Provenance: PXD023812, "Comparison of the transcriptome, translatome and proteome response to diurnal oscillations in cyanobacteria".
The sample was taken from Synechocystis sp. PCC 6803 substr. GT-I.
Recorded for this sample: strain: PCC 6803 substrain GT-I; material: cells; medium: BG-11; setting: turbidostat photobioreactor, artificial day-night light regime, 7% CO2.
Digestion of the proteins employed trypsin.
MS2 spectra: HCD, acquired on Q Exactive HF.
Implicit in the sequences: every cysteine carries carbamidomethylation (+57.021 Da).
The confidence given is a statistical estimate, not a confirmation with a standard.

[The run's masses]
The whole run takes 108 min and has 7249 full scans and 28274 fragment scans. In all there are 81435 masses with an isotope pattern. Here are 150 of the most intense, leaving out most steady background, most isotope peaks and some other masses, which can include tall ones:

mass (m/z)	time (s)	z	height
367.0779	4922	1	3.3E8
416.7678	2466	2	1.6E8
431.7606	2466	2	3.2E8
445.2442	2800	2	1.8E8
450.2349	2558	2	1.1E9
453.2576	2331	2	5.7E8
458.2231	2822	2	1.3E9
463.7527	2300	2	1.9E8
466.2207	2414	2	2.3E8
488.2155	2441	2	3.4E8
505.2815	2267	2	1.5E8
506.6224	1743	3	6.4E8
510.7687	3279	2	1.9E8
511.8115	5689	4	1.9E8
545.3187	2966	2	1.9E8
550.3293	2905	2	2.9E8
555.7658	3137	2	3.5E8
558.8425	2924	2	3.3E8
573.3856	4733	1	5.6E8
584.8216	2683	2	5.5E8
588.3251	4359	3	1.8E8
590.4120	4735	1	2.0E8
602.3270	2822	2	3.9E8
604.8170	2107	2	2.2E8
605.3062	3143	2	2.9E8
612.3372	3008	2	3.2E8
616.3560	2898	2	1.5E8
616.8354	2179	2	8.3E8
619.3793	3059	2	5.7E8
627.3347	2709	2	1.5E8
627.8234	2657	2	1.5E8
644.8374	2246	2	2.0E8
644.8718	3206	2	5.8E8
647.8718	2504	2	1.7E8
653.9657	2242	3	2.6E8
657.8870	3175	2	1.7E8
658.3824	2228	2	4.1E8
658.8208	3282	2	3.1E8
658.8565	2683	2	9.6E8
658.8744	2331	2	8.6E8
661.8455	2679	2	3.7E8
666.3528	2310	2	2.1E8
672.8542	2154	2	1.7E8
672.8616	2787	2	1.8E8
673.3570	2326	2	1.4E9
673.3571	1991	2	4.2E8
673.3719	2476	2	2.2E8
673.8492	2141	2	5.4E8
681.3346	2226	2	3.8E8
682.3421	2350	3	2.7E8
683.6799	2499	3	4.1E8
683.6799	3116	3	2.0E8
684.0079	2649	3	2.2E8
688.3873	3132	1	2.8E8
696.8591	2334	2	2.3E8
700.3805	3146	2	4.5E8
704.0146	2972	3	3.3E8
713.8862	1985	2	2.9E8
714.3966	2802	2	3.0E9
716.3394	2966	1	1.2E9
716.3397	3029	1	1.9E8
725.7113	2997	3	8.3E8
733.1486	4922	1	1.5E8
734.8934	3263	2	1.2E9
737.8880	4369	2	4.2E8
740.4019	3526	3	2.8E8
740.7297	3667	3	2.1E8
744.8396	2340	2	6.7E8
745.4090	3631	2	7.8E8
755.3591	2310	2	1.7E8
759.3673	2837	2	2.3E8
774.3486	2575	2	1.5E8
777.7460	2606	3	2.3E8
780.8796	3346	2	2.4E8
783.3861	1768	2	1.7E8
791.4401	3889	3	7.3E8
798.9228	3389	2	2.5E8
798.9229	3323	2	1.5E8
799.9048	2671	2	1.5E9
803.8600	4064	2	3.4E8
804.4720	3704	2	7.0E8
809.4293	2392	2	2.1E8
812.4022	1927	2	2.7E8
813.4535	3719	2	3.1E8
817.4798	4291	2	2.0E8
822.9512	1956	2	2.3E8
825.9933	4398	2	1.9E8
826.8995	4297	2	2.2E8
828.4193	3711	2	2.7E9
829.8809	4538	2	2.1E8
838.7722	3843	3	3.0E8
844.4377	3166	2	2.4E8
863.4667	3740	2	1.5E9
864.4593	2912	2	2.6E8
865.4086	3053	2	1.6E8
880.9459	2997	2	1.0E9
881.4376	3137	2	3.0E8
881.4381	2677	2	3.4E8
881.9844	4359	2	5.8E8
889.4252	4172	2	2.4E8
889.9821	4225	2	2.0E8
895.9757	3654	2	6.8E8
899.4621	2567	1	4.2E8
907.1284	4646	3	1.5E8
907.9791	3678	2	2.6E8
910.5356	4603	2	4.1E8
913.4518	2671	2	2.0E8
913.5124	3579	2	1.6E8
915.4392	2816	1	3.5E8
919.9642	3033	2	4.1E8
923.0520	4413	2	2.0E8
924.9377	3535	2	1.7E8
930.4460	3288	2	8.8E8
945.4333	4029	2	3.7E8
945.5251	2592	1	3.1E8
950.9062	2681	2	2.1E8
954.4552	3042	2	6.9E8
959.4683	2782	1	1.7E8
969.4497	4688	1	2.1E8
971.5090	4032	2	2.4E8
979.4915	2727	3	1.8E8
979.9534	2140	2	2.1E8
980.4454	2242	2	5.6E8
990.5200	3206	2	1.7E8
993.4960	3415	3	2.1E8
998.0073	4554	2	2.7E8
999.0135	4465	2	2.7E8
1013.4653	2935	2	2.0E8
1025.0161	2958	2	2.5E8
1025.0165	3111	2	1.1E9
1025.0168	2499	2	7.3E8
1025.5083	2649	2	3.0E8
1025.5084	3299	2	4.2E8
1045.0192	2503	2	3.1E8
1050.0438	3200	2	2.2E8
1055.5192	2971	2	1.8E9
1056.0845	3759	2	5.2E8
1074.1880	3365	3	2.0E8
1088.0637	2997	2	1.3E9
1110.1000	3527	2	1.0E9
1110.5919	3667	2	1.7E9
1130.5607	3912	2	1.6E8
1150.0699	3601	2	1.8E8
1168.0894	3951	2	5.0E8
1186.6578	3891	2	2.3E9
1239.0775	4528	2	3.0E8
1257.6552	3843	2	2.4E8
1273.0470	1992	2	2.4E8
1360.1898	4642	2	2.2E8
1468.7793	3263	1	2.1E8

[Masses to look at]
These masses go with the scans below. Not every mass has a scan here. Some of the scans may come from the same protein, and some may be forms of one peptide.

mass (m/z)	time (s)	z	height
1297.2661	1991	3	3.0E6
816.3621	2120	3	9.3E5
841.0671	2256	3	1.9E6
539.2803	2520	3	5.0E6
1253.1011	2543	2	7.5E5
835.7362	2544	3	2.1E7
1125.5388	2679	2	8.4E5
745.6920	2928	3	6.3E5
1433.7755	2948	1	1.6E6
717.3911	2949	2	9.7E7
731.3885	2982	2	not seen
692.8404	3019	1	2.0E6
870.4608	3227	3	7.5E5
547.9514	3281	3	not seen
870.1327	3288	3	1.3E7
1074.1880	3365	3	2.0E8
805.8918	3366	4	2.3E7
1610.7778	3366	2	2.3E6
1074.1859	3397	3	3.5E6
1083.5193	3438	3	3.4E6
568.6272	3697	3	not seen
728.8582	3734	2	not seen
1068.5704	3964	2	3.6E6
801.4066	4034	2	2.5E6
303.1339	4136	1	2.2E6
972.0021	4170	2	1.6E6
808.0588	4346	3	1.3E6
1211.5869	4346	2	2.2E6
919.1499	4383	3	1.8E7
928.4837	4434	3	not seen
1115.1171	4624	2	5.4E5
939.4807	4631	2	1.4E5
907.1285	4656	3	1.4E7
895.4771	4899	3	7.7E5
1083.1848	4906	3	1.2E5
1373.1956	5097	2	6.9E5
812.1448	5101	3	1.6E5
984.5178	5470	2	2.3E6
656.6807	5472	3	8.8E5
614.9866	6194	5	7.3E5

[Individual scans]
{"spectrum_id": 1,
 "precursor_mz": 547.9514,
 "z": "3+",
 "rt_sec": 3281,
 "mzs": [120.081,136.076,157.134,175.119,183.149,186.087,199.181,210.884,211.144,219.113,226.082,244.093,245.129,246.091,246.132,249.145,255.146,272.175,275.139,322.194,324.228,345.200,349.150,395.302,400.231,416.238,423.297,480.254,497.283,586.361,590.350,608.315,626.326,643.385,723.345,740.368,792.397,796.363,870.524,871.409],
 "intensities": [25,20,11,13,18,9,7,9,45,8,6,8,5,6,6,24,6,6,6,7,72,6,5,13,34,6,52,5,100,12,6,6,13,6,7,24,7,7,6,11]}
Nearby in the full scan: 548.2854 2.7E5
Fragment annotation:
* 175.119 = y1 +R
* 400.231 = y4 +PGA
* 497.283 = y5 +P
* 249.145 = y5^2+
* 626.326 = y6 +E
* 740.368 = y7 +N
* 871.409 = y8 +M
* 211.144 = b2 +[+26.0157]-IA
* 324.228 = b3 +L
* 423.297 = b4 +V
* 586.361 = b5 +Y
* 643.385 = b6 +G
* 480.254 = y5-17
* 608.315 = y6-18
* 723.345 = y7-17
* 183.149 = a2
* 395.302 = a4
* 186.087 = int(GQ)
* 226.082 = int(NE-18)
* 244.093 = int(NE)
* 246.091 = int(MN)
* 349.150 = int(YGQ)
* 136.076 = imm. Y
Top candidate: [+26.0157]-IALVYGQMNEPPGAR, probability 0.90
From: ATP synthase subunit beta (atpD, P26527)

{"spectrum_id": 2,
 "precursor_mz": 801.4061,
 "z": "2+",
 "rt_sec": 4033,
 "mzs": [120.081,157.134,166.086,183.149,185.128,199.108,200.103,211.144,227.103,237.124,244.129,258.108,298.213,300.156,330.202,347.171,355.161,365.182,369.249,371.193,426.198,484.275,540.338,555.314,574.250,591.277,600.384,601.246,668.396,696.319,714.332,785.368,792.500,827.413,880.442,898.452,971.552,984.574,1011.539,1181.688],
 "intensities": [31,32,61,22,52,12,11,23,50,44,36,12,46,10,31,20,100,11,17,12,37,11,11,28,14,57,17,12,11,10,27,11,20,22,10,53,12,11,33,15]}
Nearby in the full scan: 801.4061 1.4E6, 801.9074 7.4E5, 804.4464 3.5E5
Fragment annotation:
* 166.086 = y1 +F
* 237.124 = y2 +A
* 365.182 = y3 +Q
* 591.277 = y5 +PE
* 185.128 = b2 +AI
* 298.213 = b3 +L
* 369.249 = b4 +A
* 555.314 = b6 +GE
* 668.396 = b7 +L
* 898.452 = b9 +DD
* 1011.539 = b10 +L
* 347.171 = y3-18
* 574.250 = y5-17
* 880.442 = b9-18
* 157.134 = a2
* 183.149 = int(LP-28)
* 199.108 = int(PE-28)
* 200.103 = int(QA)
* 211.144 = int(LP)
* 227.103 = int(PE)
* 258.108 = int(EQ)
* 300.156 = int(GEL)
* 355.161 = int(PEQ)
* 371.193 = int(LAGE)
* 426.198 = int(PEQA)
* 120.081 = imm. F
Top candidate: AILAGELDDLPEQAF, probability 0.99
From: ATP synthase subunit beta (atpD, P26527)

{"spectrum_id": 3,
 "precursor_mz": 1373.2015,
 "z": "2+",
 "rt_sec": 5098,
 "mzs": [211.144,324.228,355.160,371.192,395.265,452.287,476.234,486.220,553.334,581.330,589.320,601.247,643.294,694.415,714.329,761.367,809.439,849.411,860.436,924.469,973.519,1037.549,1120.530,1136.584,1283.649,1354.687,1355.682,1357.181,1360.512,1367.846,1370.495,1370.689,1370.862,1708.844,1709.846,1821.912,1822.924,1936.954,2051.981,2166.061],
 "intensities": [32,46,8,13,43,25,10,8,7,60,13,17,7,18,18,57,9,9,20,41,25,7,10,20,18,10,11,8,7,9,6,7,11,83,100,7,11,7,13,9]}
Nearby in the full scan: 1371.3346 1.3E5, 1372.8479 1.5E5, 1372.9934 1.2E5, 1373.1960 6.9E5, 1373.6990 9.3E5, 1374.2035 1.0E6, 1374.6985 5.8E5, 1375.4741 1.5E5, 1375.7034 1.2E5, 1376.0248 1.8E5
Fragment annotation:
* 476.234 = y4
* 589.320 = y5 +I
* 761.367 = y7 +GD
* 860.436 = y8 +V
* 973.519 = y9 +L
* 1136.584 = y10 +Y
* 1283.649 = y11 +F
* 1354.687 = y12 +A
* 1708.844 = y15 +PEQ
* 1821.912 = y16 +L
* 1936.954 = y17 +D
* 2051.981 = y18 +D
* 211.144 = b2 +[+26.0157]-AI
* 324.228 = b3 +L
* 395.265 = b4 +A
* 452.287 = b5 +G
* 581.330 = b6 +E
* 694.415 = b7 +L
* 809.439 = b8 +D
* 924.469 = b9 +D
* 1037.549 = b10 +L
* 553.334 = a6
* 355.160 = int(PEQ)
* 371.192 = int(LAGE)
* 1355.682 = y12 13C
* 1709.846 = y15 13C
* 1822.924 = y16 13C
Top candidate: [+26.0157]-AILAGELDDLPEQAFYLVGDIEEAK, probability 0.90
From: ATP synthase subunit beta (atpD, P26527)

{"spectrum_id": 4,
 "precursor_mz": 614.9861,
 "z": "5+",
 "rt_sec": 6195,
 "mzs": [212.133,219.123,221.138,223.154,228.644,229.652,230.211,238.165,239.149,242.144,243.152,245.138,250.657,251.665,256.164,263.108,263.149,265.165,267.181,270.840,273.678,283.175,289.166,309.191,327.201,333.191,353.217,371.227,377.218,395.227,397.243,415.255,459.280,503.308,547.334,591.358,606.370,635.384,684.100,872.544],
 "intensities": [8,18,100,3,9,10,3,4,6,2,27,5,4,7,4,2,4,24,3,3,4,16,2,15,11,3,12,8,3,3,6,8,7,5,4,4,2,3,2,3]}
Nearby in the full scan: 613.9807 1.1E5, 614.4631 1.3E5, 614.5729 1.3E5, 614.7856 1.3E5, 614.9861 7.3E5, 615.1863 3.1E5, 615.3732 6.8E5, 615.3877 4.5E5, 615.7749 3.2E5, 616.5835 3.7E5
Fragment annotation: no ion series assigned
Top candidate: unknown

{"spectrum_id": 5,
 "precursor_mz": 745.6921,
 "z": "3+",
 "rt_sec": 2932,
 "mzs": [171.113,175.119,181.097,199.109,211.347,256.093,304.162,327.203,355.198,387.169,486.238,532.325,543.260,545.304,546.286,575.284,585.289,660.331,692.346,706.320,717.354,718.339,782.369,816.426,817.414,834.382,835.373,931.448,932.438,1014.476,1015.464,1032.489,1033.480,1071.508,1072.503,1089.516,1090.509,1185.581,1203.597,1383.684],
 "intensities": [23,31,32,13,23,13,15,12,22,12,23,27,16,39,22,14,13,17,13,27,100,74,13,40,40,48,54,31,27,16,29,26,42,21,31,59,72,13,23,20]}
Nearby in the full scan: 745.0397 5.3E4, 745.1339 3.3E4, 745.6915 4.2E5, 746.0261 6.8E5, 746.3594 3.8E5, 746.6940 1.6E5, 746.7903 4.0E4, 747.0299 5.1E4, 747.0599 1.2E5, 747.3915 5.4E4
Fragment annotation:
* 175.119 = y1 +R
* 304.162 = y2 +E
* 545.304 = y4 +LQ
* 660.331 = y5 +D
* 717.354 = y6 +G
* 816.426 = y7 +V
* 931.448 = y8 +D
* 1032.489 = y9 +T
* 1089.516 = y10 +G
* 387.169 = b4
* 486.238 = b5 +V
* 543.260 = b6 +G
* 706.320 = b7 +Y
* 835.373 = b8 +Q[+0.9840]
* 1014.476 = y9-18
* 1071.508 = y10-18
* 1383.684 = y13-17
* 692.346 = y13-17^2+
* 1015.464 = b10-18
* 171.113 = int(AV)
* 181.097 = int(PT-18)
* 199.109 = int(PT)
* 355.198 = int(PSAV)
* 575.284 = int(PSAVGY)
* 585.289 = int(PTLGTD)
Top candidate: MPSAVGYQ[+0.9840]PTLGTDVGDLQER, probability 0.40; MPSAVGYQPTLGTDVGDLQ[+0.9840]ER, probability 0.10; other, probability 0.50
From: ATP synthase subunit beta (atpD, P26527), if the peptide is right

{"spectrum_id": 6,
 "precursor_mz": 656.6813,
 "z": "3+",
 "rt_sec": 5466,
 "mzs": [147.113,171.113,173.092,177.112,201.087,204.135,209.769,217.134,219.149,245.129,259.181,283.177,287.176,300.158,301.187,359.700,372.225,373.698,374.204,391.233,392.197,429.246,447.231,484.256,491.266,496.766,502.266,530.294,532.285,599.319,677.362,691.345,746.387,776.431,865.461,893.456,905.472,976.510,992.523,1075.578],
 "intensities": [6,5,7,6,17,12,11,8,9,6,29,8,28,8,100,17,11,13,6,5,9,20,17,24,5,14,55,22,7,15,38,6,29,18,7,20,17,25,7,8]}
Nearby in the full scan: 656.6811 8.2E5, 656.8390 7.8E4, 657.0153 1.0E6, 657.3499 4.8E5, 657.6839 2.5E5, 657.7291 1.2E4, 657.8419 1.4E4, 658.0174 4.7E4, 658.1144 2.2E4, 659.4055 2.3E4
Fragment annotation:
* 147.113 = y1 +K
* 204.135 = y2 +G
* 301.187 = y3 +P
* 372.225 = y4 +A
* 429.246 = y5 +G
* 530.294 = y6 +T
* 677.362 = y7 +F
* 776.431 = y8 +V
* 905.472 = y9 +E
* 976.510 = y10 +A
* 1075.578 = y11 +V
* 287.176 = b2 +[+26.0157]-FL
* 374.204 = b3 +S
* 502.266 = b4 +Q
* 599.319 = b5 +P
* 746.387 = b6 +F
* 893.456 = b7 +F
* 992.523 = b8 +V
* 283.177 = y3-18
* 484.256 = b4-18
* 259.181 = a2
* 865.461 = a7
* 171.113 = int(VA)
* 173.092 = int(AE-28)
* 201.087 = int(AE)
* 217.134 = int(PF-28)
* 245.129 = int(PF)
* 300.158 = int(VAE)
* 392.197 = int(PFF)
* 491.266 = int(PFFV)
* 691.345 = int(PFFVAE)
Top candidate: [+26.0157]-FLSQPFFVAEVFTGAPGK, probability 0.85; other, probability 0.15
From: ATP synthase subunit beta (atpD, P26527)

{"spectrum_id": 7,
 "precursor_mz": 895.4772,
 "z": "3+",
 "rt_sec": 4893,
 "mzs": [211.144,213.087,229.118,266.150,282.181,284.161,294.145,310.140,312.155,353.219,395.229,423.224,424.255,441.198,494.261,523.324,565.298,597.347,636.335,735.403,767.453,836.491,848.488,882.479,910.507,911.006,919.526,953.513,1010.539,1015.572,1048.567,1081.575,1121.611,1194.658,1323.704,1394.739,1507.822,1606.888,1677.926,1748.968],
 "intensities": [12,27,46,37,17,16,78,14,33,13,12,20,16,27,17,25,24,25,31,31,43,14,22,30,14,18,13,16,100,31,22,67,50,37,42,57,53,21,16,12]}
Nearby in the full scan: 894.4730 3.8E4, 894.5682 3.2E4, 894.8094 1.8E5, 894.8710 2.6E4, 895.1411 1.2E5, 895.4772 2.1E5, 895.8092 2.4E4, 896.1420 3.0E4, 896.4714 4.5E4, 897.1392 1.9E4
Fragment annotation: no ion series assigned
Top candidate: none found

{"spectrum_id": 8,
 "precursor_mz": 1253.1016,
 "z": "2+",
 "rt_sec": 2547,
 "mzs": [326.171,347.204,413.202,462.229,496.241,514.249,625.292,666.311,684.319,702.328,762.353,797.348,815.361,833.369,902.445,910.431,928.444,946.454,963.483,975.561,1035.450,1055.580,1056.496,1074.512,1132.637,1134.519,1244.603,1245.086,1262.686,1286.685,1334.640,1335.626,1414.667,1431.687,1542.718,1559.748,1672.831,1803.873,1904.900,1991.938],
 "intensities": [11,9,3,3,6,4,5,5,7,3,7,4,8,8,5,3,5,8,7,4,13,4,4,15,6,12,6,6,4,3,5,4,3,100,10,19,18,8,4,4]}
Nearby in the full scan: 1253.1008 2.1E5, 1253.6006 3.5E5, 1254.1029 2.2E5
Fragment annotation:
* 347.204 = y3 +TAR
* 462.229 = y4 +D
* 625.292 = y5 +Y
* 762.353 = y6 +H
* 1035.450 = y9 +GSE
* 1134.519 = y10 +V
* 1334.640 = y12 +SI
* 1431.687 = y13 +P
* 1559.748 = y14 +Q
* 1672.831 = y15 +L
* 1803.873 = y16 +M
* 902.445 = y16^2+
* 1904.900 = y17 +T
* 1991.938 = y18 +S
* 326.171 = b3 +PLD
* 413.202 = b4 +S
* 514.249 = b5 +T
* 702.328 = b7 +ST
* 833.369 = b8 +M
* 946.454 = b9 +L
* 1074.512 = b10 +Q
* 1414.667 = y13-17
* 1542.718 = y14-17
* 496.241 = b5-18
* 684.319 = b7-18
* 815.361 = b8-18
* 928.444 = b9-18
* 1056.496 = b10-18
* 1244.603 = precursor-17^2+
Top candidate: PLDSTSTMLQPSIVGSEHYDTAR, probability 0.99
From: ATP synthase subunit beta (atpD, P26527)

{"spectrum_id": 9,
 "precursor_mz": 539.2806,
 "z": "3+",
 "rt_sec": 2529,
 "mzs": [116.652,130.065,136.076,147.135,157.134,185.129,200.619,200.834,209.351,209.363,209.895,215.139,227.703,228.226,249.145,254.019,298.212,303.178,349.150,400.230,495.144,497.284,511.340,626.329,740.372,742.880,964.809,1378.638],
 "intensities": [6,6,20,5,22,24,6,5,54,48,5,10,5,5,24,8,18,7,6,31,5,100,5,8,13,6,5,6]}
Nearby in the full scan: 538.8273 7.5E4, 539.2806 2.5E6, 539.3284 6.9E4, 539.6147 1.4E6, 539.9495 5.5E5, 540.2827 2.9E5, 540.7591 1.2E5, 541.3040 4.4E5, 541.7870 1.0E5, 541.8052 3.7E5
Against scan 1, this peptide measures about 26.01 Da lighter. Shared peaks include scan 1's y4, y5, y5^2+, y6 and y7. Shifted by that mass: that scan's b2 to 185.129, b3 to 298.212.
Fragment annotation:
* 303.178 = y3 +GAR
* 400.230 = y4 +P
* 200.619 = y4^2+
* 497.284 = y5 +P
* 249.145 = y5^2+
* 626.329 = y6 +E
* 740.372 = y7 +N
* 185.129 = b2 +IA
* 298.212 = b3 +L
* 157.134 = a2
* 349.150 = int(YGQ)
* 136.076 = imm. Y
Top candidate: IALVYGQMNEPPGAR, probability 0.99
From: ATP synthase subunit beta (atpD, P26527)

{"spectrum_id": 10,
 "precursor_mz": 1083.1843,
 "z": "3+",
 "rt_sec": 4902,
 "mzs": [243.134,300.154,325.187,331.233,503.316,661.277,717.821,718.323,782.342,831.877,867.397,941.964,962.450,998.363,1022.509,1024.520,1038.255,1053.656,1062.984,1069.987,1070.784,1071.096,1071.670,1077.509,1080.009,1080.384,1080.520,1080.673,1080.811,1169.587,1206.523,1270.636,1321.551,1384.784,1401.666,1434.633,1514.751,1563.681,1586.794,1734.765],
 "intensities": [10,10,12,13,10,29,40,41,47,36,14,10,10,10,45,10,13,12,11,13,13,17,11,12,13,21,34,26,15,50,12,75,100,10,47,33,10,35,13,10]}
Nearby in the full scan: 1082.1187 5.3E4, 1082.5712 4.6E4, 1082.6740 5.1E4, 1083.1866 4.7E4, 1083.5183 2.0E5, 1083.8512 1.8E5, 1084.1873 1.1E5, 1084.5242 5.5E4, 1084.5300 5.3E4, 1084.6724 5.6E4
Fragment annotation:
* 331.233 = y3 +IAK
* 503.316 = y5 +TA
* 1022.509 = y9
* 1169.587 = y10 +F
* 1270.636 = y11 +T
* 1401.666 = y12 +M
* 1514.751 = y13 +L
* 325.187 = b3 +LPN
* 962.450 = b9
* 1206.523 = b11 +DE
* 1321.551 = b12 +D
* 1434.633 = b13 +I
* 1563.681 = b14 +E
* 1077.509 = precursor-17^3+
* 243.134 = int(IE)
* 300.154 = int(EVA)
Top candidate: LPNPPAQDEDEDIEVALMTFDQFETAIAK, probability 0.80; PLNPPAQDEDEDIEVALMTFDQFETAIAK, probability 0.10
From: Sll1054 protein (sll1054, P72646), if the peptide is right

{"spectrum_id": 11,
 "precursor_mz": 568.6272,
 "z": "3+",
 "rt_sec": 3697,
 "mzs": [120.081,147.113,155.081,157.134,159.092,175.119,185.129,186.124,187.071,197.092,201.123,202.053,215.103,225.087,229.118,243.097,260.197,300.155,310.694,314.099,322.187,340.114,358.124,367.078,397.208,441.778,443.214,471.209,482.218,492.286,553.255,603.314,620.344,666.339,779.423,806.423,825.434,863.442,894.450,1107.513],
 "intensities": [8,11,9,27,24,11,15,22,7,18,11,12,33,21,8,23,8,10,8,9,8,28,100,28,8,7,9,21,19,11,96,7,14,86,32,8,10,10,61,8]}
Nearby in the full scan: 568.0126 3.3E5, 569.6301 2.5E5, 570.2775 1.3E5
Fragment annotation:
* 147.113 = y1 +K
* 260.197 = y2 +L
* 492.286 = y4 +TM
* 620.344 = y5 +Q
* 806.423 = y6 +W
* 863.442 = y7 +G
* 1107.513 = y9 +DE
* 185.129 = b2 +AL
* 603.314 = y5-17
* 157.134 = a2
* 159.092 = imm. W
Top candidate: ALIGELDEGWQTMLK, probability 0.99
From: Probable thylakoid lumen protein sll0997 (sll0997, P73126)

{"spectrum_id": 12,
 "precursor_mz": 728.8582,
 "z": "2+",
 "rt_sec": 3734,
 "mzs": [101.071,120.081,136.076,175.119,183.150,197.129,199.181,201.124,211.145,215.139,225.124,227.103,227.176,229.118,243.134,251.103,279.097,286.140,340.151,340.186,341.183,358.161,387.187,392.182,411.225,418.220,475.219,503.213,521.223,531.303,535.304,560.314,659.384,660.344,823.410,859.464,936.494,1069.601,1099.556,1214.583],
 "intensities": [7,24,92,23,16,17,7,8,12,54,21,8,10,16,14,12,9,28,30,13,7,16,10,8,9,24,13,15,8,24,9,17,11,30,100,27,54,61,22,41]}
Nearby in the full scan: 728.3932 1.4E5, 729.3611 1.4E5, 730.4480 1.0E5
Fragment annotation:
* 175.119 = y1 +R
* 418.220 = y3 +GW
* 531.303 = y4 +L
* 660.344 = y5 +E
* 823.410 = y6 +Y
* 936.494 = y7 +L
* 1099.556 = y8 +Y
* 1214.583 = y9 +D
* 243.134 = b2 +EL
* 358.161 = b3 +D
* 521.223 = b4 +Y
* 225.124 = b2-18
* 340.151 = b3-18
* 503.213 = b4-18
* 215.139 = a2
* 201.124 = int(LD-28)
* 229.118 = int(LD)
* 251.103 = int(DY-28)
* 279.097 = int(DY)
* 392.182 = int(LDY)
* 136.076 = imm. Y
Top candidate: ELDYLYELGWR, probability 0.99
From: Uncharacterized methyltransferase sll1242 (sll1242, P42349)

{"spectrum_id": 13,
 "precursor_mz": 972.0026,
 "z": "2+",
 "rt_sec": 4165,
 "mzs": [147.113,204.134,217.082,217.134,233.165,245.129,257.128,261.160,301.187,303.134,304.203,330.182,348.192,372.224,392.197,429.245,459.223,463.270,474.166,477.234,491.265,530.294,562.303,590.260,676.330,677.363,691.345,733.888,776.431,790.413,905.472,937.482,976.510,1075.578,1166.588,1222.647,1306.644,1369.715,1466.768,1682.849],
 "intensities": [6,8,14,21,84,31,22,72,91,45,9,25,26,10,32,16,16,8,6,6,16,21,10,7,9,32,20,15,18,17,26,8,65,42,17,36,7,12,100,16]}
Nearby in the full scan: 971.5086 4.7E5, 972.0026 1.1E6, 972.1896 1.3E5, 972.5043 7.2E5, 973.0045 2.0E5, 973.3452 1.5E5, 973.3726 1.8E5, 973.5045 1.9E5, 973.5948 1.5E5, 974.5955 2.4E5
Against scan 6, the neutral mass is about 25.03 Da lighter. Shared peaks include that scan's y4, y5, y6, y7, y8, y9, y10 and y11. Shifted by that mass: scan 6's b4 to 477.234.
Fragment annotation:
* 147.113 = y1 +K
* 204.134 = y2 +G
* 301.187 = y3 +P
* 372.224 = y4 +A
* 429.245 = y5 +G
* 530.294 = y6 +T
* 677.363 = y7 +F
* 776.431 = y8 +V
* 905.472 = y9 +E
* 976.510 = y10 +A
* 1075.578 = y11 +V
* 1222.647 = y12 +F
* 1369.715 = y13 +F
* 1466.768 = y14 +P
* 733.888 = y14^2+
* 1682.849 = y16 +SQ[+0.9840]
* 261.160 = b2 +FL
* 348.192 = b3 +S
* 477.234 = b4 +Q[+0.9840]
* 330.182 = b3-18
* 459.223 = b4-18
* 233.165 = a2
* 217.082 = int(SQ[+0.9840])
* 217.134 = int(PF-28)
* 245.129 = int(PF)
* 392.197 = int(PFF)
* 491.265 = int(PFFV)
* 562.303 = int(PFFVA)
* 691.345 = int(PFFVAE)
Top candidate: FLSQ[+0.9840]PFFVAEVFTGAPGK, probability 0.99
From: ATP synthase subunit beta (atpD, P26527)

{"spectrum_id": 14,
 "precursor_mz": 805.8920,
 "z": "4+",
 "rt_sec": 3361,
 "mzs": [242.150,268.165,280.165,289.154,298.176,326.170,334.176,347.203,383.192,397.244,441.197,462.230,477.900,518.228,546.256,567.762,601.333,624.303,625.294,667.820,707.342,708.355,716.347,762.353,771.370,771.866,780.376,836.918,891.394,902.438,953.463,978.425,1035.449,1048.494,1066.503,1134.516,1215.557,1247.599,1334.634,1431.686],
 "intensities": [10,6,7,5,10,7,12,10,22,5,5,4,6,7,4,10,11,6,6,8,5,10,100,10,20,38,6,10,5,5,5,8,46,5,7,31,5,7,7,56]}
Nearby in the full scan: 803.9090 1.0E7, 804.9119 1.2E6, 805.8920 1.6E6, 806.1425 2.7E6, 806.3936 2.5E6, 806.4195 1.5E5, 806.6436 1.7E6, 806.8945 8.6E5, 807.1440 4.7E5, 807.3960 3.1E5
Against scan 8, the neutral mass is about 715.35 Da heavier. Shared peaks include that scan's y4, y5, y6, y9, y10, y12, y13 and y16^2+.
Fragment annotation:
* 347.203 = y3 +TAR
* 462.230 = y4 +D
* 625.294 = y5 +Y
* 762.353 = y6 +H
* 891.394 = y7 +E
* 978.425 = y8 +S
* 1035.449 = y9 +G
* 518.228 = y9^2+
* 1134.516 = y10 +V
* 567.762 = y10^2+
* 1247.599 = y11 +I
* 624.303 = y11^2+
* 1334.634 = y12 +S
* 667.820 = y12^2+
* 1431.686 = y13 +P
* 716.347 = y13^2+
* 477.900 = y13^3+
* 780.376 = y14^2+ +Q
* 836.918 = y15^2+ +L
* 902.438 = y16^2+ +M
* 334.176 = b3 +GIY
* 601.333 = b6 +PAV
* 707.342 = y13-18^2+
* 771.370 = y14-18^2+
* 771.866 = y14-17^2+
* 242.150 = int(LQ)
* 268.165 = int(PAV)
* 280.165 = int(PSI-18)
* 298.176 = int(PSI)
* 326.170 = int(DPL)
* 383.192 = int(PAVD)
* 397.244 = int(PSIV)
* 441.197 = int(DPLD)
Top candidate: GIYPAVDPLDSTSTMLQPSIVGSEHYDTAR, probability 0.99
From: ATP synthase subunit beta (atpD, P26527)

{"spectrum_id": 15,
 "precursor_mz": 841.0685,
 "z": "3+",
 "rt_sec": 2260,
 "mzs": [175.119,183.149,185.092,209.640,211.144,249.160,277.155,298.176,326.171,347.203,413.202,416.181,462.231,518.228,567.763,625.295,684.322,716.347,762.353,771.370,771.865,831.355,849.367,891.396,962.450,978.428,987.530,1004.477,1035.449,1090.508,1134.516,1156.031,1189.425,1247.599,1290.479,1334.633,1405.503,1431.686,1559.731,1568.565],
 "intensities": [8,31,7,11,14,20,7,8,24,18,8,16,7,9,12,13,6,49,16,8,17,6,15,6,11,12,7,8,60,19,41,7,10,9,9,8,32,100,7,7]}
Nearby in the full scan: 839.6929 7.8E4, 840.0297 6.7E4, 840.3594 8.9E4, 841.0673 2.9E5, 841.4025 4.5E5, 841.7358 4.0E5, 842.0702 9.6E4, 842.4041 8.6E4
Compared with scan 8, the neutral mass is about 16.00 Da heavier. The peaks in common include scan 8's y3, y4, y5, y6, y9, y10, y12 and y13. Shifted by that mass: that scan's b8 to 849.367, b9 to 962.450, b10 to 1090.508.
Fragment annotation:
* 175.119 = y1 +R
* 347.203 = y3 +TA
* 462.231 = y4 +D
* 625.295 = y5 +Y
* 762.353 = y6 +H
* 891.396 = y7 +E
* 978.428 = y8 +S
* 1035.449 = y9 +G
* 518.228 = y9^2+
* 1134.516 = y10 +V
* 567.763 = y10^2+
* 1247.599 = y11 +I
* 1334.633 = y12 +S
* 1431.686 = y13 +P
* 716.347 = y13^2+
* 1004.477 = y18^2+
* 1156.031 = y21^2+ +DST
* 211.144 = b2 +PL
* 326.171 = b3 +D
* 413.202 = b4 +S
* 849.367 = b8
* 962.450 = b9 +L
* 1090.508 = b10 +Q
* 771.370 = y14-18^2+
* 771.865 = y14-17^2+
* 684.322 = b7-18
* 831.355 = b8-18
* 183.149 = a2
* 298.176 = a3
* 185.092 = int(PS)
Top candidate: PLDSTSTM[+15.9949]LQPSIVGSEHYDTAR, probability 0.99
From: ATP synthase subunit beta (atpD, P26527)

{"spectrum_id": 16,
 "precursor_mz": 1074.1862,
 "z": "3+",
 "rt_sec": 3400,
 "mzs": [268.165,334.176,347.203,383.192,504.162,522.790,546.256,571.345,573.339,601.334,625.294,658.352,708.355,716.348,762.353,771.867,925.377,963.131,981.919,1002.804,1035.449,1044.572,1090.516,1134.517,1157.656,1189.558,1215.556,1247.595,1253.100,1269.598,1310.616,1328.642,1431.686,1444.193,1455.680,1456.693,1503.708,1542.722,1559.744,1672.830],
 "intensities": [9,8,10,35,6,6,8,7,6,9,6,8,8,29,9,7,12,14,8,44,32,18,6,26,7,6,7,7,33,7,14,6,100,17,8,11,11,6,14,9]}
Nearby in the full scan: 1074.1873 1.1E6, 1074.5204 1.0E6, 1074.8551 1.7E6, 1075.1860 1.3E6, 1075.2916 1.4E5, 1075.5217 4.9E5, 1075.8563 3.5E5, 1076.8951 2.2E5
Same neutral mass as scan 14, at another charge. Recurring here: scan 14's b6, y3, y5, y6, y9, y10, y11 and y13.
Fragment annotation:
* 347.203 = y3 +TAR
* 625.294 = y5 +YD
* 762.353 = y6 +H
* 1035.449 = y9 +GSE
* 1134.517 = y10 +V
* 1247.595 = y11 +I
* 1431.686 = y13 +PS
* 1559.744 = y14 +Q
* 1672.830 = y15 +L
* 1090.516 = y20^2+
* 1253.100 = y23^2+ +PLD
* 1310.616 = y24^2+ +D
* 1444.193 = y27^2+ +PAV
* 963.131 = y27^3+
* 334.176 = b3 +GIY
* 601.334 = b6 +PAV
* 1542.722 = y14-17
* 771.867 = y14-17^2+
* 573.339 = a6
* 268.165 = int(PAV)
* 383.192 = int(PAVD)
Top candidate: GIYPAVDPLDSTSTMLQPSIVGSEHYDTAR, probability 0.90
From: ATP synthase subunit beta (atpD, P26527)

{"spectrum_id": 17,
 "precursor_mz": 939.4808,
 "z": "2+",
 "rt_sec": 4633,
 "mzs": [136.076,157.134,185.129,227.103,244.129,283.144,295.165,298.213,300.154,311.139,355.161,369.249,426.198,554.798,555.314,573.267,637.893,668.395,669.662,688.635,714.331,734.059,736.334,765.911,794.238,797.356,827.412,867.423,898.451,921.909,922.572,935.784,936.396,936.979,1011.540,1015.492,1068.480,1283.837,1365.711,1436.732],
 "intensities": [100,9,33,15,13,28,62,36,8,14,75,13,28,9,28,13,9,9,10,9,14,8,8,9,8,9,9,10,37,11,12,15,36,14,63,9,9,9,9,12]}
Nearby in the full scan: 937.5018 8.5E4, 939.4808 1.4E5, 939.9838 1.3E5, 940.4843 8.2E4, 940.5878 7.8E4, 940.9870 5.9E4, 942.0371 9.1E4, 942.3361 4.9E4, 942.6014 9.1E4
Relative to scan 2, the neutral mass is about 276.15 Da heavier. Shared peaks include that scan's b2, b3, b4, b6, b7, b9 and b10. Moved by the same mass: scan 2's y5 to 867.423 (y7 here).
Fragment annotation:
* 295.165 = y2 +YL
* 867.423 = y7
* 185.129 = b2 +AI
* 298.213 = b3 +L
* 369.249 = b4 +A
* 555.314 = b6 +GE
* 668.395 = b7 +L
* 898.451 = b9 +DD
* 1011.540 = b10 +L
* 1436.732 = b14
* 157.134 = a2
* 227.103 = int(PE)
* 283.144 = int(FY-28)
* 300.154 = int(GEL)
* 311.139 = int(FY)
* 355.161 = int(PEQ)
* 426.198 = int(PEQA)
* 573.267 = int(PEQAF)
* 736.334 = int(PEQAFY)
* 136.076 = imm. Y
Top candidate: AILAGELDDLPEQAFYL, probability 0.99
From: ATP synthase subunit beta (atpD, P26527)

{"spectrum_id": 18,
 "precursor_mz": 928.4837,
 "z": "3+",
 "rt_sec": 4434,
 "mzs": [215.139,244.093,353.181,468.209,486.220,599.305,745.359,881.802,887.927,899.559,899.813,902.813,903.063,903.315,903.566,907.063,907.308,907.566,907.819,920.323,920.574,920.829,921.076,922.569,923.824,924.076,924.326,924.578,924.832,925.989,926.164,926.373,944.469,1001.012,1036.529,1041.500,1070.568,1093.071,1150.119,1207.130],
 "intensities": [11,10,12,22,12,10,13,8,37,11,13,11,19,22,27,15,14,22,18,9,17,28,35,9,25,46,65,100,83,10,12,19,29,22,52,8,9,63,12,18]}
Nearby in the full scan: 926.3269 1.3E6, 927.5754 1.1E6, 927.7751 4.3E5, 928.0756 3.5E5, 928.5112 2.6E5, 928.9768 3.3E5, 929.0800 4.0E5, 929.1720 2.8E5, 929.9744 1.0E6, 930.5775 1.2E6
Fragment annotation:
* 745.359 = y12^2+
* 887.927 = y15^2+ +GLD
* 944.469 = y16^2+ +L
* 1001.012 = y17^2+ +I
* 1036.529 = y18^2+ +A
* 1093.071 = y19^2+ +I
* 1207.130 = y21^2+ +DI
* 486.220 = b4
* 599.305 = b5 +I
* 353.181 = b3-18
* 468.209 = b4-18
* 215.139 = a2
Top candidate: ELQDIIAILGLDELS[+27.9949]EEDRLTVDR, probability 0.20; ELQDIIAILGLDELSEEDRLT[+27.9949]VDR, probability 0.15; other, probability 0.65
From: ATP synthase subunit beta (atpD, P26527), if the peptide is right

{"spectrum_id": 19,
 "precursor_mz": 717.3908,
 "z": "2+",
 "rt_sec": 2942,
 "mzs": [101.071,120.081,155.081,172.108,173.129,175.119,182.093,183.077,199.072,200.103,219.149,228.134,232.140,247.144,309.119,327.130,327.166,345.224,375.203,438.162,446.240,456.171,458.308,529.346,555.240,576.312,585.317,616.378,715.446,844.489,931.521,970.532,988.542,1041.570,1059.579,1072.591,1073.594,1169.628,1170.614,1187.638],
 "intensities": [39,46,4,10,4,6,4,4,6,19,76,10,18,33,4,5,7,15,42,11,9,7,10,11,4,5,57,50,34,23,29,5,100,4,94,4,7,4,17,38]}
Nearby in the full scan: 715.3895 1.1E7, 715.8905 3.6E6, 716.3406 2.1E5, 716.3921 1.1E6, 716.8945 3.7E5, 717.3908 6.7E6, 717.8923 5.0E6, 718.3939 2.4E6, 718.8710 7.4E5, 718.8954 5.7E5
Fragment annotation:
* 175.119 = y1 +R
* 232.140 = y2 +G
* 345.224 = y3 +L
* 458.308 = y4 +L
* 529.346 = y5 +A
* 616.378 = y6 +S
* 715.446 = y7 +V
* 844.489 = y8 +E
* 931.521 = y9 +S
* 988.542 = y10 +G
* 1059.579 = y11 +A
* 1187.638 = y12 +Q
* 247.144 = b2 +FV
* 375.203 = b3 +Q
* 446.240 = b4 +A
* 970.532 = y10-18
* 1041.570 = y11-18
* 1169.628 = y12-18
* 1170.614 = y12-17
* 585.317 = y12-18^2+
* 219.149 = a2
* 172.108 = int(QA-28)
* 200.103 = int(QA)
* 228.134 = int(VQ)
* 101.071 = imm. Q
* 120.081 = imm. F
Top candidate: FVQAGSEVSALLGR, probability 0.99
From: ATP synthase subunit beta (atpD, P26527)

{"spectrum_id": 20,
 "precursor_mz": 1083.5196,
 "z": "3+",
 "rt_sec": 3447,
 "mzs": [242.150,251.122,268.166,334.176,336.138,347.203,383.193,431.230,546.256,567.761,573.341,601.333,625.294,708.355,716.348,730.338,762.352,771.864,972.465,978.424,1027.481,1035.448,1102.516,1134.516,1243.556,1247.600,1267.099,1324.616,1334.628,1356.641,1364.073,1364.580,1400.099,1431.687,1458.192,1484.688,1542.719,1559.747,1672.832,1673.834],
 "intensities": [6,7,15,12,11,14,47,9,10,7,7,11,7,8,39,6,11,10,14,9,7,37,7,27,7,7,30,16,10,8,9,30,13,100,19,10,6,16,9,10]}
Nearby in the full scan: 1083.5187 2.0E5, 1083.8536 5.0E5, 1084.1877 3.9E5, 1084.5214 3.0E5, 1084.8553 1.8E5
Fragment annotation:
* 347.203 = y3 +TAR
* 625.294 = y5 +YD
* 762.352 = y6 +H
* 978.424 = y8 +SE
* 1035.448 = y9 +G
* 1134.516 = y10 +V
* 567.761 = y10^2+
* 1247.600 = y11 +I
* 1334.628 = y12 +S
* 1431.687 = y13 +P
* 1559.747 = y14 +Q
* 1672.832 = y15 +L
* 1267.099 = y23^2+
* 1324.616 = y24^2+ +D
* 1458.192 = y27^2+ +PAV
* 972.465 = y27^3+
* 334.176 = b3 +GIY
* 431.230 = b4 +P
* 601.333 = b6 +AV
* 1542.719 = y14-17
* 771.864 = y14-17^2+
* 573.341 = a6
* 242.150 = int(LQ)
* 268.166 = int(PAV)
* 383.193 = int(PAVD)
* 1673.834 = y15 13C
Top candidate: GIYPAVDPLDS[+27.9949]TSTMLQPSIVGSEHYDTAR, probability 0.25; GIYPAVDPLDSTS[+27.9949]TMLQPSIVGSEHYDTAR, probability 0.25; GIYPAVDPLDST[+27.9949]STMLQPSIVGSEHYDTAR, probability 0.15; GIYPAVDPLDSTST[+27.9949]MLQPSIVGSEHYDTAR, probability 0.15; other, probability 0.20
From: ATP synthase subunit beta (atpD, P26527)

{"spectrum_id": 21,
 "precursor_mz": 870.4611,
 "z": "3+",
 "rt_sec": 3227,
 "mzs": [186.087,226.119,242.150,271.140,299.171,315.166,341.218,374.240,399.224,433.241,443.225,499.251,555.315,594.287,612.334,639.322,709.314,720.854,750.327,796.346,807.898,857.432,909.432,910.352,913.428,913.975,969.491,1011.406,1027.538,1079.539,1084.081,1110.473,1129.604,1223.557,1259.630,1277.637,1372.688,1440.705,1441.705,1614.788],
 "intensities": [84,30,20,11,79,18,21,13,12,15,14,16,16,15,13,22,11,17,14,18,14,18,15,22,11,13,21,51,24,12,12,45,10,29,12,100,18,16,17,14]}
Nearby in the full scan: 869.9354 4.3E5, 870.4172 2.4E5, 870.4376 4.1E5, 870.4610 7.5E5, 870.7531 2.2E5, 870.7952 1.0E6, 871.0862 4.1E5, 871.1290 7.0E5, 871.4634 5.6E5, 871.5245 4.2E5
Fragment annotation:
* 1129.604 = y9
* 1372.688 = y11 +N[+0.9840]Q
* 1614.788 = y13 +NQ
* 807.898 = y13^2+
* 857.432 = y14^2+ +V
* 913.975 = y15^2+ +L
* 1027.538 = y17^2+ +VQ
* 1084.081 = y18^2+ +I
* 315.166 = b4
* 443.225 = b5 +Q
* 969.491 = y16-17^2+
* 226.119 = b3-18
* 271.140 = int(AAQ)
* 341.218 = int(QIV)
Top candidate: ATAAQIVQLVNQN[+0.9840]QAHLQEYLQK, probability 0.65; ATAAQIVQLVNQNQ[+0.9840]AHLQEYLQK, probability 0.15; other, probability 0.20
From: Slr0151 protein (slr0151, P74450)

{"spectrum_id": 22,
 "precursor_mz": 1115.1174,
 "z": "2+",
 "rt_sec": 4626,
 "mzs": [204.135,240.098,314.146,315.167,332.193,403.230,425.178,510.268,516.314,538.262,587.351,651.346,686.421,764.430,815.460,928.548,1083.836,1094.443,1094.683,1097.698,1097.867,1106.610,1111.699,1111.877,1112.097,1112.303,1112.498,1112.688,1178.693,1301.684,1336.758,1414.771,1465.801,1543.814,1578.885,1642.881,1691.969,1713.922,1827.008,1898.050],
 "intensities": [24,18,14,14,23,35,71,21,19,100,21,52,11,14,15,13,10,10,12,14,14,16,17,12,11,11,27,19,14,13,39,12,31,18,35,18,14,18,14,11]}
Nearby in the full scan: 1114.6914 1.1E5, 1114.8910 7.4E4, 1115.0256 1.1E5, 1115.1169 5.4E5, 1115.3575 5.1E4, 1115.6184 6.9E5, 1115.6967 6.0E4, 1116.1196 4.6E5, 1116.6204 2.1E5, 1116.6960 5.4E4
Fragment annotation:
* 204.135 = y2 +GK
* 332.193 = y3 +Q
* 403.230 = y4 +A
* 516.314 = y5 +L
* 587.351 = y6 +A
* 686.421 = y7 +V
* 815.460 = y8 +E
* 928.548 = y9 +L
* 1178.693 = y11 +HL
* 1336.758 = y13 +GT
* 1465.801 = y14 +E
* 1578.885 = y15 +L
* 1691.969 = y16 +L
* 240.098 = b2 +[-17.0265]-QQ
* 425.178 = b4 +GQ
* 538.262 = b5 +L
* 651.346 = b6 +L
* 764.430 = b7 +L
* 1301.684 = b12
* 1414.771 = b13 +L
* 1543.814 = b14 +E
* 1642.881 = b15 +V
* 1713.922 = b16 +A
* 1827.008 = b17 +L
* 1898.050 = b18 +A
* 315.167 = y3-17
* 510.268 = a5
* 1106.610 = precursor-17^2+
* 314.146 = int(QGQ)
Top candidate: [-17.0265]-QQGQLLLEGTHLLEVALAQGK, probability 0.99
From: Uncharacterized tRNA/rRNA methyltransferase slr1673 (slr1673, P74261)

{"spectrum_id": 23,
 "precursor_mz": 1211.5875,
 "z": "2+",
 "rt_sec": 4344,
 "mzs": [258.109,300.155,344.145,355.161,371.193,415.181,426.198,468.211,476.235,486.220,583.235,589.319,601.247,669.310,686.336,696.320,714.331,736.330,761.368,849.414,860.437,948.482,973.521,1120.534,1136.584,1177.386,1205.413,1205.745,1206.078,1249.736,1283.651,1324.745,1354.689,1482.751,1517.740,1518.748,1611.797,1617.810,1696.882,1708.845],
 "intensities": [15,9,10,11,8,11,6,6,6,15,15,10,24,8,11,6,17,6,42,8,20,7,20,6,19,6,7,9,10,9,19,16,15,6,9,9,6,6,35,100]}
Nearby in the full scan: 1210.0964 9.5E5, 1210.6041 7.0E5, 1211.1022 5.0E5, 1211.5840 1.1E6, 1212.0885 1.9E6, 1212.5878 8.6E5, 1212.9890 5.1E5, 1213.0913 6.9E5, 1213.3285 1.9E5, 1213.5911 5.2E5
Against scan 3, this peptide measures about 323.23 Da lighter. Recurring here: that scan's y5, y7, y8, y9, y10, y11, y12 and y15. Shifted by that mass: that scan's b6 to 258.109 (b3 here), b7 to 371.193 (b4 here), b8 to 486.220 (b5 here), b9 to 601.247 (b6 here), b10 to 714.331 (b7 here).
Fragment annotation:
* 476.235 = y4
* 589.319 = y5 +I
* 761.368 = y7 +GD
* 860.437 = y8 +V
* 973.521 = y9 +L
* 1136.584 = y10 +Y
* 1283.651 = y11 +F
* 1354.689 = y12 +A
* 1482.751 = y13 +Q
* 1611.797 = y14 +E
* 1708.845 = y15 +P
* 258.109 = b3 +AGE
* 371.193 = b4 +L
* 486.220 = b5 +D
* 601.247 = b6 +D
* 714.331 = b7 +L
* 686.336 = y6-18
* 468.211 = b5-18
* 583.235 = b6-18
* 696.320 = b7-18
* 300.155 = int(GEL)
* 344.145 = int(LDD)
* 355.161 = int(PEQ)
* 415.181 = int(GELD)
* 426.198 = int(PEQA)
* 736.330 = int(PEQAFY)
Top candidate: AGELDDLPEQAFYLVGDIEEAK, probability 0.99
From: ATP synthase subunit beta (atpD, P26527)

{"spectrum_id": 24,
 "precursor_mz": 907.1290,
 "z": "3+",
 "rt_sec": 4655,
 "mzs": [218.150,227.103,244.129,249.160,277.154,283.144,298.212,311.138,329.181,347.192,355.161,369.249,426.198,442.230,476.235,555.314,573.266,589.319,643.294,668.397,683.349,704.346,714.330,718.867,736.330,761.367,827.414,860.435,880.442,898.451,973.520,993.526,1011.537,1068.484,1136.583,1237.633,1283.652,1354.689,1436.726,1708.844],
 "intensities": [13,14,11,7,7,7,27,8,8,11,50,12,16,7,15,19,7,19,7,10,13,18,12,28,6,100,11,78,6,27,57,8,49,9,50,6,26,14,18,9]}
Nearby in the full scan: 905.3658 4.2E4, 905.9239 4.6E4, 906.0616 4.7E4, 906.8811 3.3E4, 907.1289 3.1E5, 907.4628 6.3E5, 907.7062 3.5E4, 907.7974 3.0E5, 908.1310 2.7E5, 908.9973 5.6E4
Relative to scan 3, this peptide measures about 26.02 Da lighter. Recurring here: that scan's y5, y7, y8, y9, y10, y11, y12 and y15. Shifted by that mass: that scan's b3 to 298.212, b4 to 369.249, b6 to 555.314, b7 to 668.397, b9 to 898.451.
Fragment annotation:
* 218.150 = y2 +AK
* 347.192 = y3 +E
* 476.235 = y4 +E
* 589.319 = y5 +I
* 704.346 = y6 +D
* 761.367 = y7 +G
* 860.435 = y8 +V
* 973.520 = y9 +L
* 1136.583 = y10 +Y
* 1283.652 = y11 +F
* 1354.689 = y12 +A
* 1708.844 = y15 +PEQ
* 298.212 = b3 +AIL
* 369.249 = b4 +A
* 555.314 = b6 +GE
* 668.397 = b7 +L
* 898.451 = b9 +DD
* 1011.537 = b10 +L
* 1237.633 = b12 +PE
* 1436.726 = b14 +QA
* 329.181 = y3-18
* 880.442 = b9-18
* 993.526 = b10-18
* 227.103 = int(PE)
* 249.160 = int(YL-28)
* 277.154 = int(YL)
* 283.144 = int(FY-28)
* 311.138 = int(FY)
* 355.161 = int(PEQ)
* 426.198 = int(PEQA)
* 573.266 = int(PEQAF)
* 736.330 = int(PEQAFY)
Top candidate: AILAGELDDLPEQAFYLVGDIEEAK, probability 0.99
From: ATP synthase subunit beta (atpD, P26527)

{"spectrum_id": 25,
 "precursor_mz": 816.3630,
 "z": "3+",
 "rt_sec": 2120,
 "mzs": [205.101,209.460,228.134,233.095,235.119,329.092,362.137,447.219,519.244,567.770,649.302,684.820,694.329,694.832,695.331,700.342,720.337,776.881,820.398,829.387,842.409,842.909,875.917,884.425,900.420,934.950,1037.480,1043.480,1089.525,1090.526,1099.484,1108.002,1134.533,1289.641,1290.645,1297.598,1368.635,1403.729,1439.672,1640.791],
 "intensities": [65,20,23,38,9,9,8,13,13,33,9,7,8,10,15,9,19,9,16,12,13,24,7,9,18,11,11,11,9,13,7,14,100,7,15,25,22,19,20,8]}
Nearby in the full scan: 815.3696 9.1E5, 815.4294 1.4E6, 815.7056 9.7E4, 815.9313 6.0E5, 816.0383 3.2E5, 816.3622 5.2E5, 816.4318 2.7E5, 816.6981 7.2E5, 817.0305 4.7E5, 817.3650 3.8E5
Fragment annotation:
* 700.342 = y5
* 829.387 = y6 +E
* 900.420 = y7 +A
* 1037.480 = y8 +H
* 519.244 = y8^2+
* 1134.533 = y9 +P
* 567.770 = y9^2+
* 1297.598 = y10 +Y
* 649.302 = y10^2+
* 1368.635 = y11 +A
* 684.820 = y11^2+
* 1439.672 = y12 +A
* 720.337 = y12^2+
* 776.881 = y13^2+ +L
* 820.398 = y14^2+ +S
* 884.425 = y15^2+ +Q
* 934.950 = y16^2+ +T
* 1043.480 = y18^2+ +GC
* 1108.002 = y19^2+ +E
* 233.095 = b2 +TM
* 362.137 = b3 +E
* 875.917 = y15-17^2+
* 1099.484 = y19-17^2+
* 205.101 = a2
* 235.119 = int(PH)
Top candidate: TMEGCTQSLAAYPHAEAYYQR, probability 0.99
From: Slr0151 protein (slr0151, P74450)

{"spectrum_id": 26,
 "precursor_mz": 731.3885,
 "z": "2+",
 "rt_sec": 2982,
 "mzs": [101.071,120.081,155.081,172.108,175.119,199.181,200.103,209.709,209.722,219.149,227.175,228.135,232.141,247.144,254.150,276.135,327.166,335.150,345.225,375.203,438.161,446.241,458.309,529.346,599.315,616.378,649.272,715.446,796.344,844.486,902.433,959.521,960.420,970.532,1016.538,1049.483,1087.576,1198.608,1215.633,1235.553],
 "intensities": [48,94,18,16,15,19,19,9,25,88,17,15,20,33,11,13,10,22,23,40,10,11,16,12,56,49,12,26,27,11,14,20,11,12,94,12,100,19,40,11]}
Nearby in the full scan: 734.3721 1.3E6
Against scan 19, this peptide measures about 28.00 Da heavier. Shared peaks include that scan's y1, y2, y3, y4, y5, y6, y7 and y8. Moved by the same mass: that scan's y9 to 959.521, y10 to 1016.538, y11 to 1087.576, y12 to 1215.633.
Fragment annotation:
* 175.119 = y1 +R
* 232.141 = y2 +G
* 345.225 = y3 +L
* 458.309 = y4 +L
* 529.346 = y5 +A
* 616.378 = y6 +S
* 715.446 = y7 +V
* 844.486 = y8 +E
* 959.521 = y9 +S[+27.9949]
* 1016.538 = y10 +G
* 1087.576 = y11 +A
* 1215.633 = y12 +Q
* 247.144 = b2 +FV
* 375.203 = b3 +Q
* 446.241 = b4 +A
* 1198.608 = y12-17
* 599.315 = y12-18^2+
* 219.149 = a2
* 172.108 = int(QA-28)
* 199.181 = int(LL-28)
* 200.103 = int(QA)
* 227.175 = int(LL)
* 228.135 = int(VQ)
* 101.071 = imm. Q
* 120.081 = imm. F
Top candidate: FVQAGS[+27.9949]EVSALLGR, probability 0.90
From: ATP synthase subunit beta (atpD, P26527)

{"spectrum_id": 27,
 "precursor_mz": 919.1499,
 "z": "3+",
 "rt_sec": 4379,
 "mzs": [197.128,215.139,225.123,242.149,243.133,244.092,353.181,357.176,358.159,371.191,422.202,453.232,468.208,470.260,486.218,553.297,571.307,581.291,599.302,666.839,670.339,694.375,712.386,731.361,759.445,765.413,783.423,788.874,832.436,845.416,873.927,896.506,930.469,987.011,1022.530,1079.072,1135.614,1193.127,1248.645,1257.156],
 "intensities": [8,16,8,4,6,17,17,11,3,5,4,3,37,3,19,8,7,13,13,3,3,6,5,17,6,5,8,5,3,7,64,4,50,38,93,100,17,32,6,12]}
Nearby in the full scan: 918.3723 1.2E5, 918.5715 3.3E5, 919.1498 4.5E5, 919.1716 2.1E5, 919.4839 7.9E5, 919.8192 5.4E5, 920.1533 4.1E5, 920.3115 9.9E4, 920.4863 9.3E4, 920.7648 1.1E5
Fragment annotation:
* 759.445 = y6
* 666.839 = y11^2+
* 731.361 = y12^2+ +E
* 788.874 = y13^2+ +D
* 845.416 = y14^2+ +L
* 873.927 = y15^2+ +G
* 930.469 = y16^2+ +L
* 987.011 = y17^2+ +I
* 1022.530 = y18^2+ +A
* 1079.072 = y19^2+ +I
* 1135.614 = y20^2+ +I
* 1193.127 = y21^2+ +D
* 1257.156 = y22^2+ +Q
* 243.133 = b2 +EL
* 371.191 = b3 +Q
* 486.218 = b4 +D
* 599.302 = b5 +I
* 712.386 = b6 +I
* 783.423 = b7 +A
* 896.506 = b8 +I
* 1248.645 = y22-17^2+
* 225.123 = b2-18
* 353.181 = b3-18
* 468.208 = b4-18
* 581.291 = b5-18
* 694.375 = b6-18
* 765.413 = b7-18
* 215.139 = a2
* 571.307 = a5
* 242.149 = int(LQ)
* 244.092 = int(QD)
* 357.176 = int(LQD)
* 358.159 = int(LDE)
* 470.260 = int(LQDI)
Top candidate: ELQDIIAILGLDELSEEDRLTVDR, probability 0.99
From: ATP synthase subunit beta (atpD, P26527)

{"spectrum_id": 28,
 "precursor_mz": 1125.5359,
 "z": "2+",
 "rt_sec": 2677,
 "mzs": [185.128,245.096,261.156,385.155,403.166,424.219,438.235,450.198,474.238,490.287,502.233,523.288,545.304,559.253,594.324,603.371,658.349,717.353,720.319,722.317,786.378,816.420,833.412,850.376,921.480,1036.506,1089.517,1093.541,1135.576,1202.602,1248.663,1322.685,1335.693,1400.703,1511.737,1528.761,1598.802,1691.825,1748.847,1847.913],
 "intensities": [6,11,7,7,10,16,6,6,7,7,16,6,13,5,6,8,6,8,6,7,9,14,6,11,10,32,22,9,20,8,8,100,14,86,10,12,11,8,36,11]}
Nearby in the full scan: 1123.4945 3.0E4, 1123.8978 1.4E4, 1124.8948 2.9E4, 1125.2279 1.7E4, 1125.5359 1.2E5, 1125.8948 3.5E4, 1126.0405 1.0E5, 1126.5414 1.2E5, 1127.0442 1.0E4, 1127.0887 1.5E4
Fragment annotation:
* 545.304 = y4
* 717.353 = y6 +GD
* 816.420 = y7 +V
* 1089.517 = y10 +GTD
* 1202.602 = y11 +L
* 1400.703 = y13 +PT
* 1528.761 = y14 +Q
* 1691.825 = y15 +Y
* 1748.847 = y16 +G
* 1847.913 = y17 +V
* 245.096 = b2 +M[+15.9949]P
* 403.166 = b4 +SA
* 502.233 = b5 +V
* 559.253 = b6 +G
* 722.317 = b7 +Y
* 850.376 = b8 +Q
* 1511.737 = y14-17
* 385.155 = b4-18
* 438.235 = b5-64
* 786.378 = b8-64
* 474.238 = a5
* 1093.541 = precursor-64^2+
Top candidate: M[+15.9949]PSAVGYQPTLGTDVGDLQER, probability 0.99
From: ATP synthase subunit beta (atpD, P26527)

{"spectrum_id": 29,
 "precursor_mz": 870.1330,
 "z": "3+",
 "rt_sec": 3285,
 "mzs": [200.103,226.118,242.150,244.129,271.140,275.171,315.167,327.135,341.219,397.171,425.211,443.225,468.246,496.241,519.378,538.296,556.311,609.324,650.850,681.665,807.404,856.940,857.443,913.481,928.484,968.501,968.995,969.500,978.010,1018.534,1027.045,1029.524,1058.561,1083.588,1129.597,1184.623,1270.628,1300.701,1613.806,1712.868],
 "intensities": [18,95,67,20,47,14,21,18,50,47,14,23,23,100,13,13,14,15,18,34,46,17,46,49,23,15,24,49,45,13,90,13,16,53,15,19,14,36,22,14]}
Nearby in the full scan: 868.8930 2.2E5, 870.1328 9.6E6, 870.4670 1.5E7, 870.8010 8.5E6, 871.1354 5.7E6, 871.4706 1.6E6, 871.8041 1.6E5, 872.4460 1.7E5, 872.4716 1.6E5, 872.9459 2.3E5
Fragment annotation:
* 275.171 = y2 +QK
* 1058.561 = y8
* 1129.597 = y9 +A
* 1613.806 = y13
* 807.404 = y13^2+
* 1712.868 = y14 +V
* 856.940 = y14^2+
* 913.481 = y15^2+ +L
* 1027.045 = y17^2+ +VQ
* 1083.588 = y18^2+ +I
* 244.129 = b3 +ATA
* 315.167 = b4 +A
* 443.225 = b5 +Q
* 556.311 = b6 +I
* 968.501 = y16-18^2+
* 968.995 = y16-17^2+
* 1018.534 = y17-17^2+
* 226.118 = b3-18
* 425.211 = b5-18
* 538.296 = b6-18
* 200.103 = int(AQ)
* 242.150 = int(QI)
* 271.140 = int(AAQ)
* 341.219 = int(QIV)
* 969.500 = y16-17^2+ 13C
Top candidate: ATAAQIVQLVNQNQAHLQEYLQK, probability 0.99
From: Slr0151 protein (slr0151, P74450)

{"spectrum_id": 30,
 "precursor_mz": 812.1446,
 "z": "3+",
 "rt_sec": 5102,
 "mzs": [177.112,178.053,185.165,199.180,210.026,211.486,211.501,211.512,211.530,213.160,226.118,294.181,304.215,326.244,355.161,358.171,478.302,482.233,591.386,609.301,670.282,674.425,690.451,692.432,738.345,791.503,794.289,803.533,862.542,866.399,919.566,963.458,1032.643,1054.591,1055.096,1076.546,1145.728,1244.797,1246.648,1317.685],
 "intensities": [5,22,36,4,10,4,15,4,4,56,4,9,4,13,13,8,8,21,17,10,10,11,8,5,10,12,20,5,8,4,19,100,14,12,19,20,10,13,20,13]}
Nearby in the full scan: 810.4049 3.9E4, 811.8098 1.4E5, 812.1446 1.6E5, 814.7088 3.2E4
Fragment annotation:
* 294.181 = y2 +FK
* 609.301 = y4 +WE
* 738.345 = y5 +E
* 866.399 = y6 +Q
* 963.458 = y7 +P
* 482.233 = y7^2+
* 1076.546 = y8 +L
* 1246.648 = y10 +GI
* 1317.685 = y11 +A
* 1054.591 = y19^2+
* 213.160 = b2 +VL
* 326.244 = b3 +L
* 690.451 = b7
* 803.533 = b8 +L
* 1244.797 = b13
* 185.165 = a2
* 226.118 = int(PQ)
* 355.161 = int(PQE)
* 478.302 = int(PPLGL)
* 591.386 = int(PPLGLI)
* 670.282 = int(PQEWE)
* 1055.096 = y19^2+ 13C
Top candidate: VLLPPLGLITVAGILPQEWEFK selected as M+1, probability 0.99
From: Uncharacterized methyltransferase sll1242 (sll1242, P42349)

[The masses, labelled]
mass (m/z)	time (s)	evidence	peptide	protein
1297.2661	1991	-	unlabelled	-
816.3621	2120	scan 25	TMEGCTQSLAAYPHAEAYYQR	Slr0151 protein (P74450)
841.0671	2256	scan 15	PLDSTSTM[+15.9949]LQPSIVGSEHYDTAR	atpD
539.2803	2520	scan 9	IALVYGQMNEPPGAR	atpD
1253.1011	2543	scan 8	PLDSTSTMLQPSIVGSEHYDTAR	atpD
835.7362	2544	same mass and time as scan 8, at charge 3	PLDSTSTMLQPSIVGSEHYDTAR	atpD
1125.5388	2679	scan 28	M[+15.9949]PSAVGYQPTLGTDVGDLQER	atpD
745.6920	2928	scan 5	MPSAVGYQ[+0.9840]PTLGTDVGDLQER (only a guess)	atpD, if the peptide is right
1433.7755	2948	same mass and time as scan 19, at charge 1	FVQAGSEVSALLGR	atpD
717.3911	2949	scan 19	FVQAGSEVSALLGR	atpD
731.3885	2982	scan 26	FVQAGS[+27.9949]EVSALLGR	atpD
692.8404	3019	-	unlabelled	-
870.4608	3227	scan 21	ATAAQIVQLVNQN[+0.9840]QAHLQEYLQK (site uncertain)	Slr0151 protein (P74450)
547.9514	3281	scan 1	[+26.0157]-IALVYGQMNEPPGAR	atpD
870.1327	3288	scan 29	ATAAQIVQLVNQNQAHLQEYLQK	Slr0151 protein (P74450)
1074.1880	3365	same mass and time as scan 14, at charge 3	GIYPAVDPLDSTSTMLQPSIVGSEHYDTAR	atpD
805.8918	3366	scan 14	GIYPAVDPLDSTSTMLQPSIVGSEHYDTAR	atpD
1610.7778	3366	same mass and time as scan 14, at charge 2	GIYPAVDPLDSTSTMLQPSIVGSEHYDTAR	atpD
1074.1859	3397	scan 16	GIYPAVDPLDSTSTMLQPSIVGSEHYDTAR	atpD
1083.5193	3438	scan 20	GIYPAVDPLDS[+27.9949]TSTMLQPSIVGSEHYDTAR (site uncertain)	atpD
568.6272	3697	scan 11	ALIGELDEGWQTMLK	sll0997
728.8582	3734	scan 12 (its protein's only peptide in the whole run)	ELDYLYELGWR	sll1242 (rests on one peptide)
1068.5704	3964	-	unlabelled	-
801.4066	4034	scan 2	AILAGELDDLPEQAF	atpD
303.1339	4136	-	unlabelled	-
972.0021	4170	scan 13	FLSQ[+0.9840]PFFVAEVFTGAPGK	atpD
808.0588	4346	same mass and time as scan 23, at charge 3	AGELDDLPEQAFYLVGDIEEAK	atpD
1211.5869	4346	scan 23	AGELDDLPEQAFYLVGDIEEAK	atpD
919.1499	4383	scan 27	ELQDIIAILGLDELSEEDRLTVDR	atpD
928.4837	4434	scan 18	ELQDIIAILGLDELS[+27.9949]EEDRLTVDR (only a guess)	atpD, if the peptide is right
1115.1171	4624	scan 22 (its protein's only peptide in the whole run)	[-17.0265]-QQGQLLLEGTHLLEVALAQGK	slr1673 (rests on one peptide)
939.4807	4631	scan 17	AILAGELDDLPEQAFYL	atpD
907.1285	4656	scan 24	AILAGELDDLPEQAFYLVGDIEEAK	atpD
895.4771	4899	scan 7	unlabelled	-
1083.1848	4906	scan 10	LPNPPAQDEDEDIEVALMTFDQFETAIAK (uncertain)	Sll1054 protein (P72646), if the peptide is right
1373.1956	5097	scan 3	[+26.0157]-AILAGELDDLPEQAFYLVGDIEEAK	atpD
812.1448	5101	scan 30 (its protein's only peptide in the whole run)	VLLPPLGLITVAGILPQEWEFK selected as M+1	sll1242 (rests on one peptide)
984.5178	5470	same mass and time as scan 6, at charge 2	[+26.0157]-FLSQPFFVAEVFTGAPGK	atpD
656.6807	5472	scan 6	[+26.0157]-FLSQPFFVAEVFTGAPGK	atpD
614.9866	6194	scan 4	unlabelled	-

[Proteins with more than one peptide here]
- Scans 1, 2, 3, 6, 8, 9, 13, 14, 15, 16, 17, 19, 20, 23, 24, 26, 27 and 28: 11 peptides of ATP synthase subunit beta (atpD, P26527). These scans cover residues 222-236, 268-302, 350-379, 390-413, 420-437 and 450-474 of its 483 residues. Scans 5 and 18 may belong here too.
- Scans 12 and 30: 2 peptides of Uncharacterized methyltransferase sll1242 (sll1242, P42349). These scans cover residues 28-49 and 205-215 of its 536 residues.
- Scans 21, 25 and 29: 2 peptides of Slr0151 protein (slr0151, P74450). These scans cover residues 81-103 and 171-191 of its 320 residues.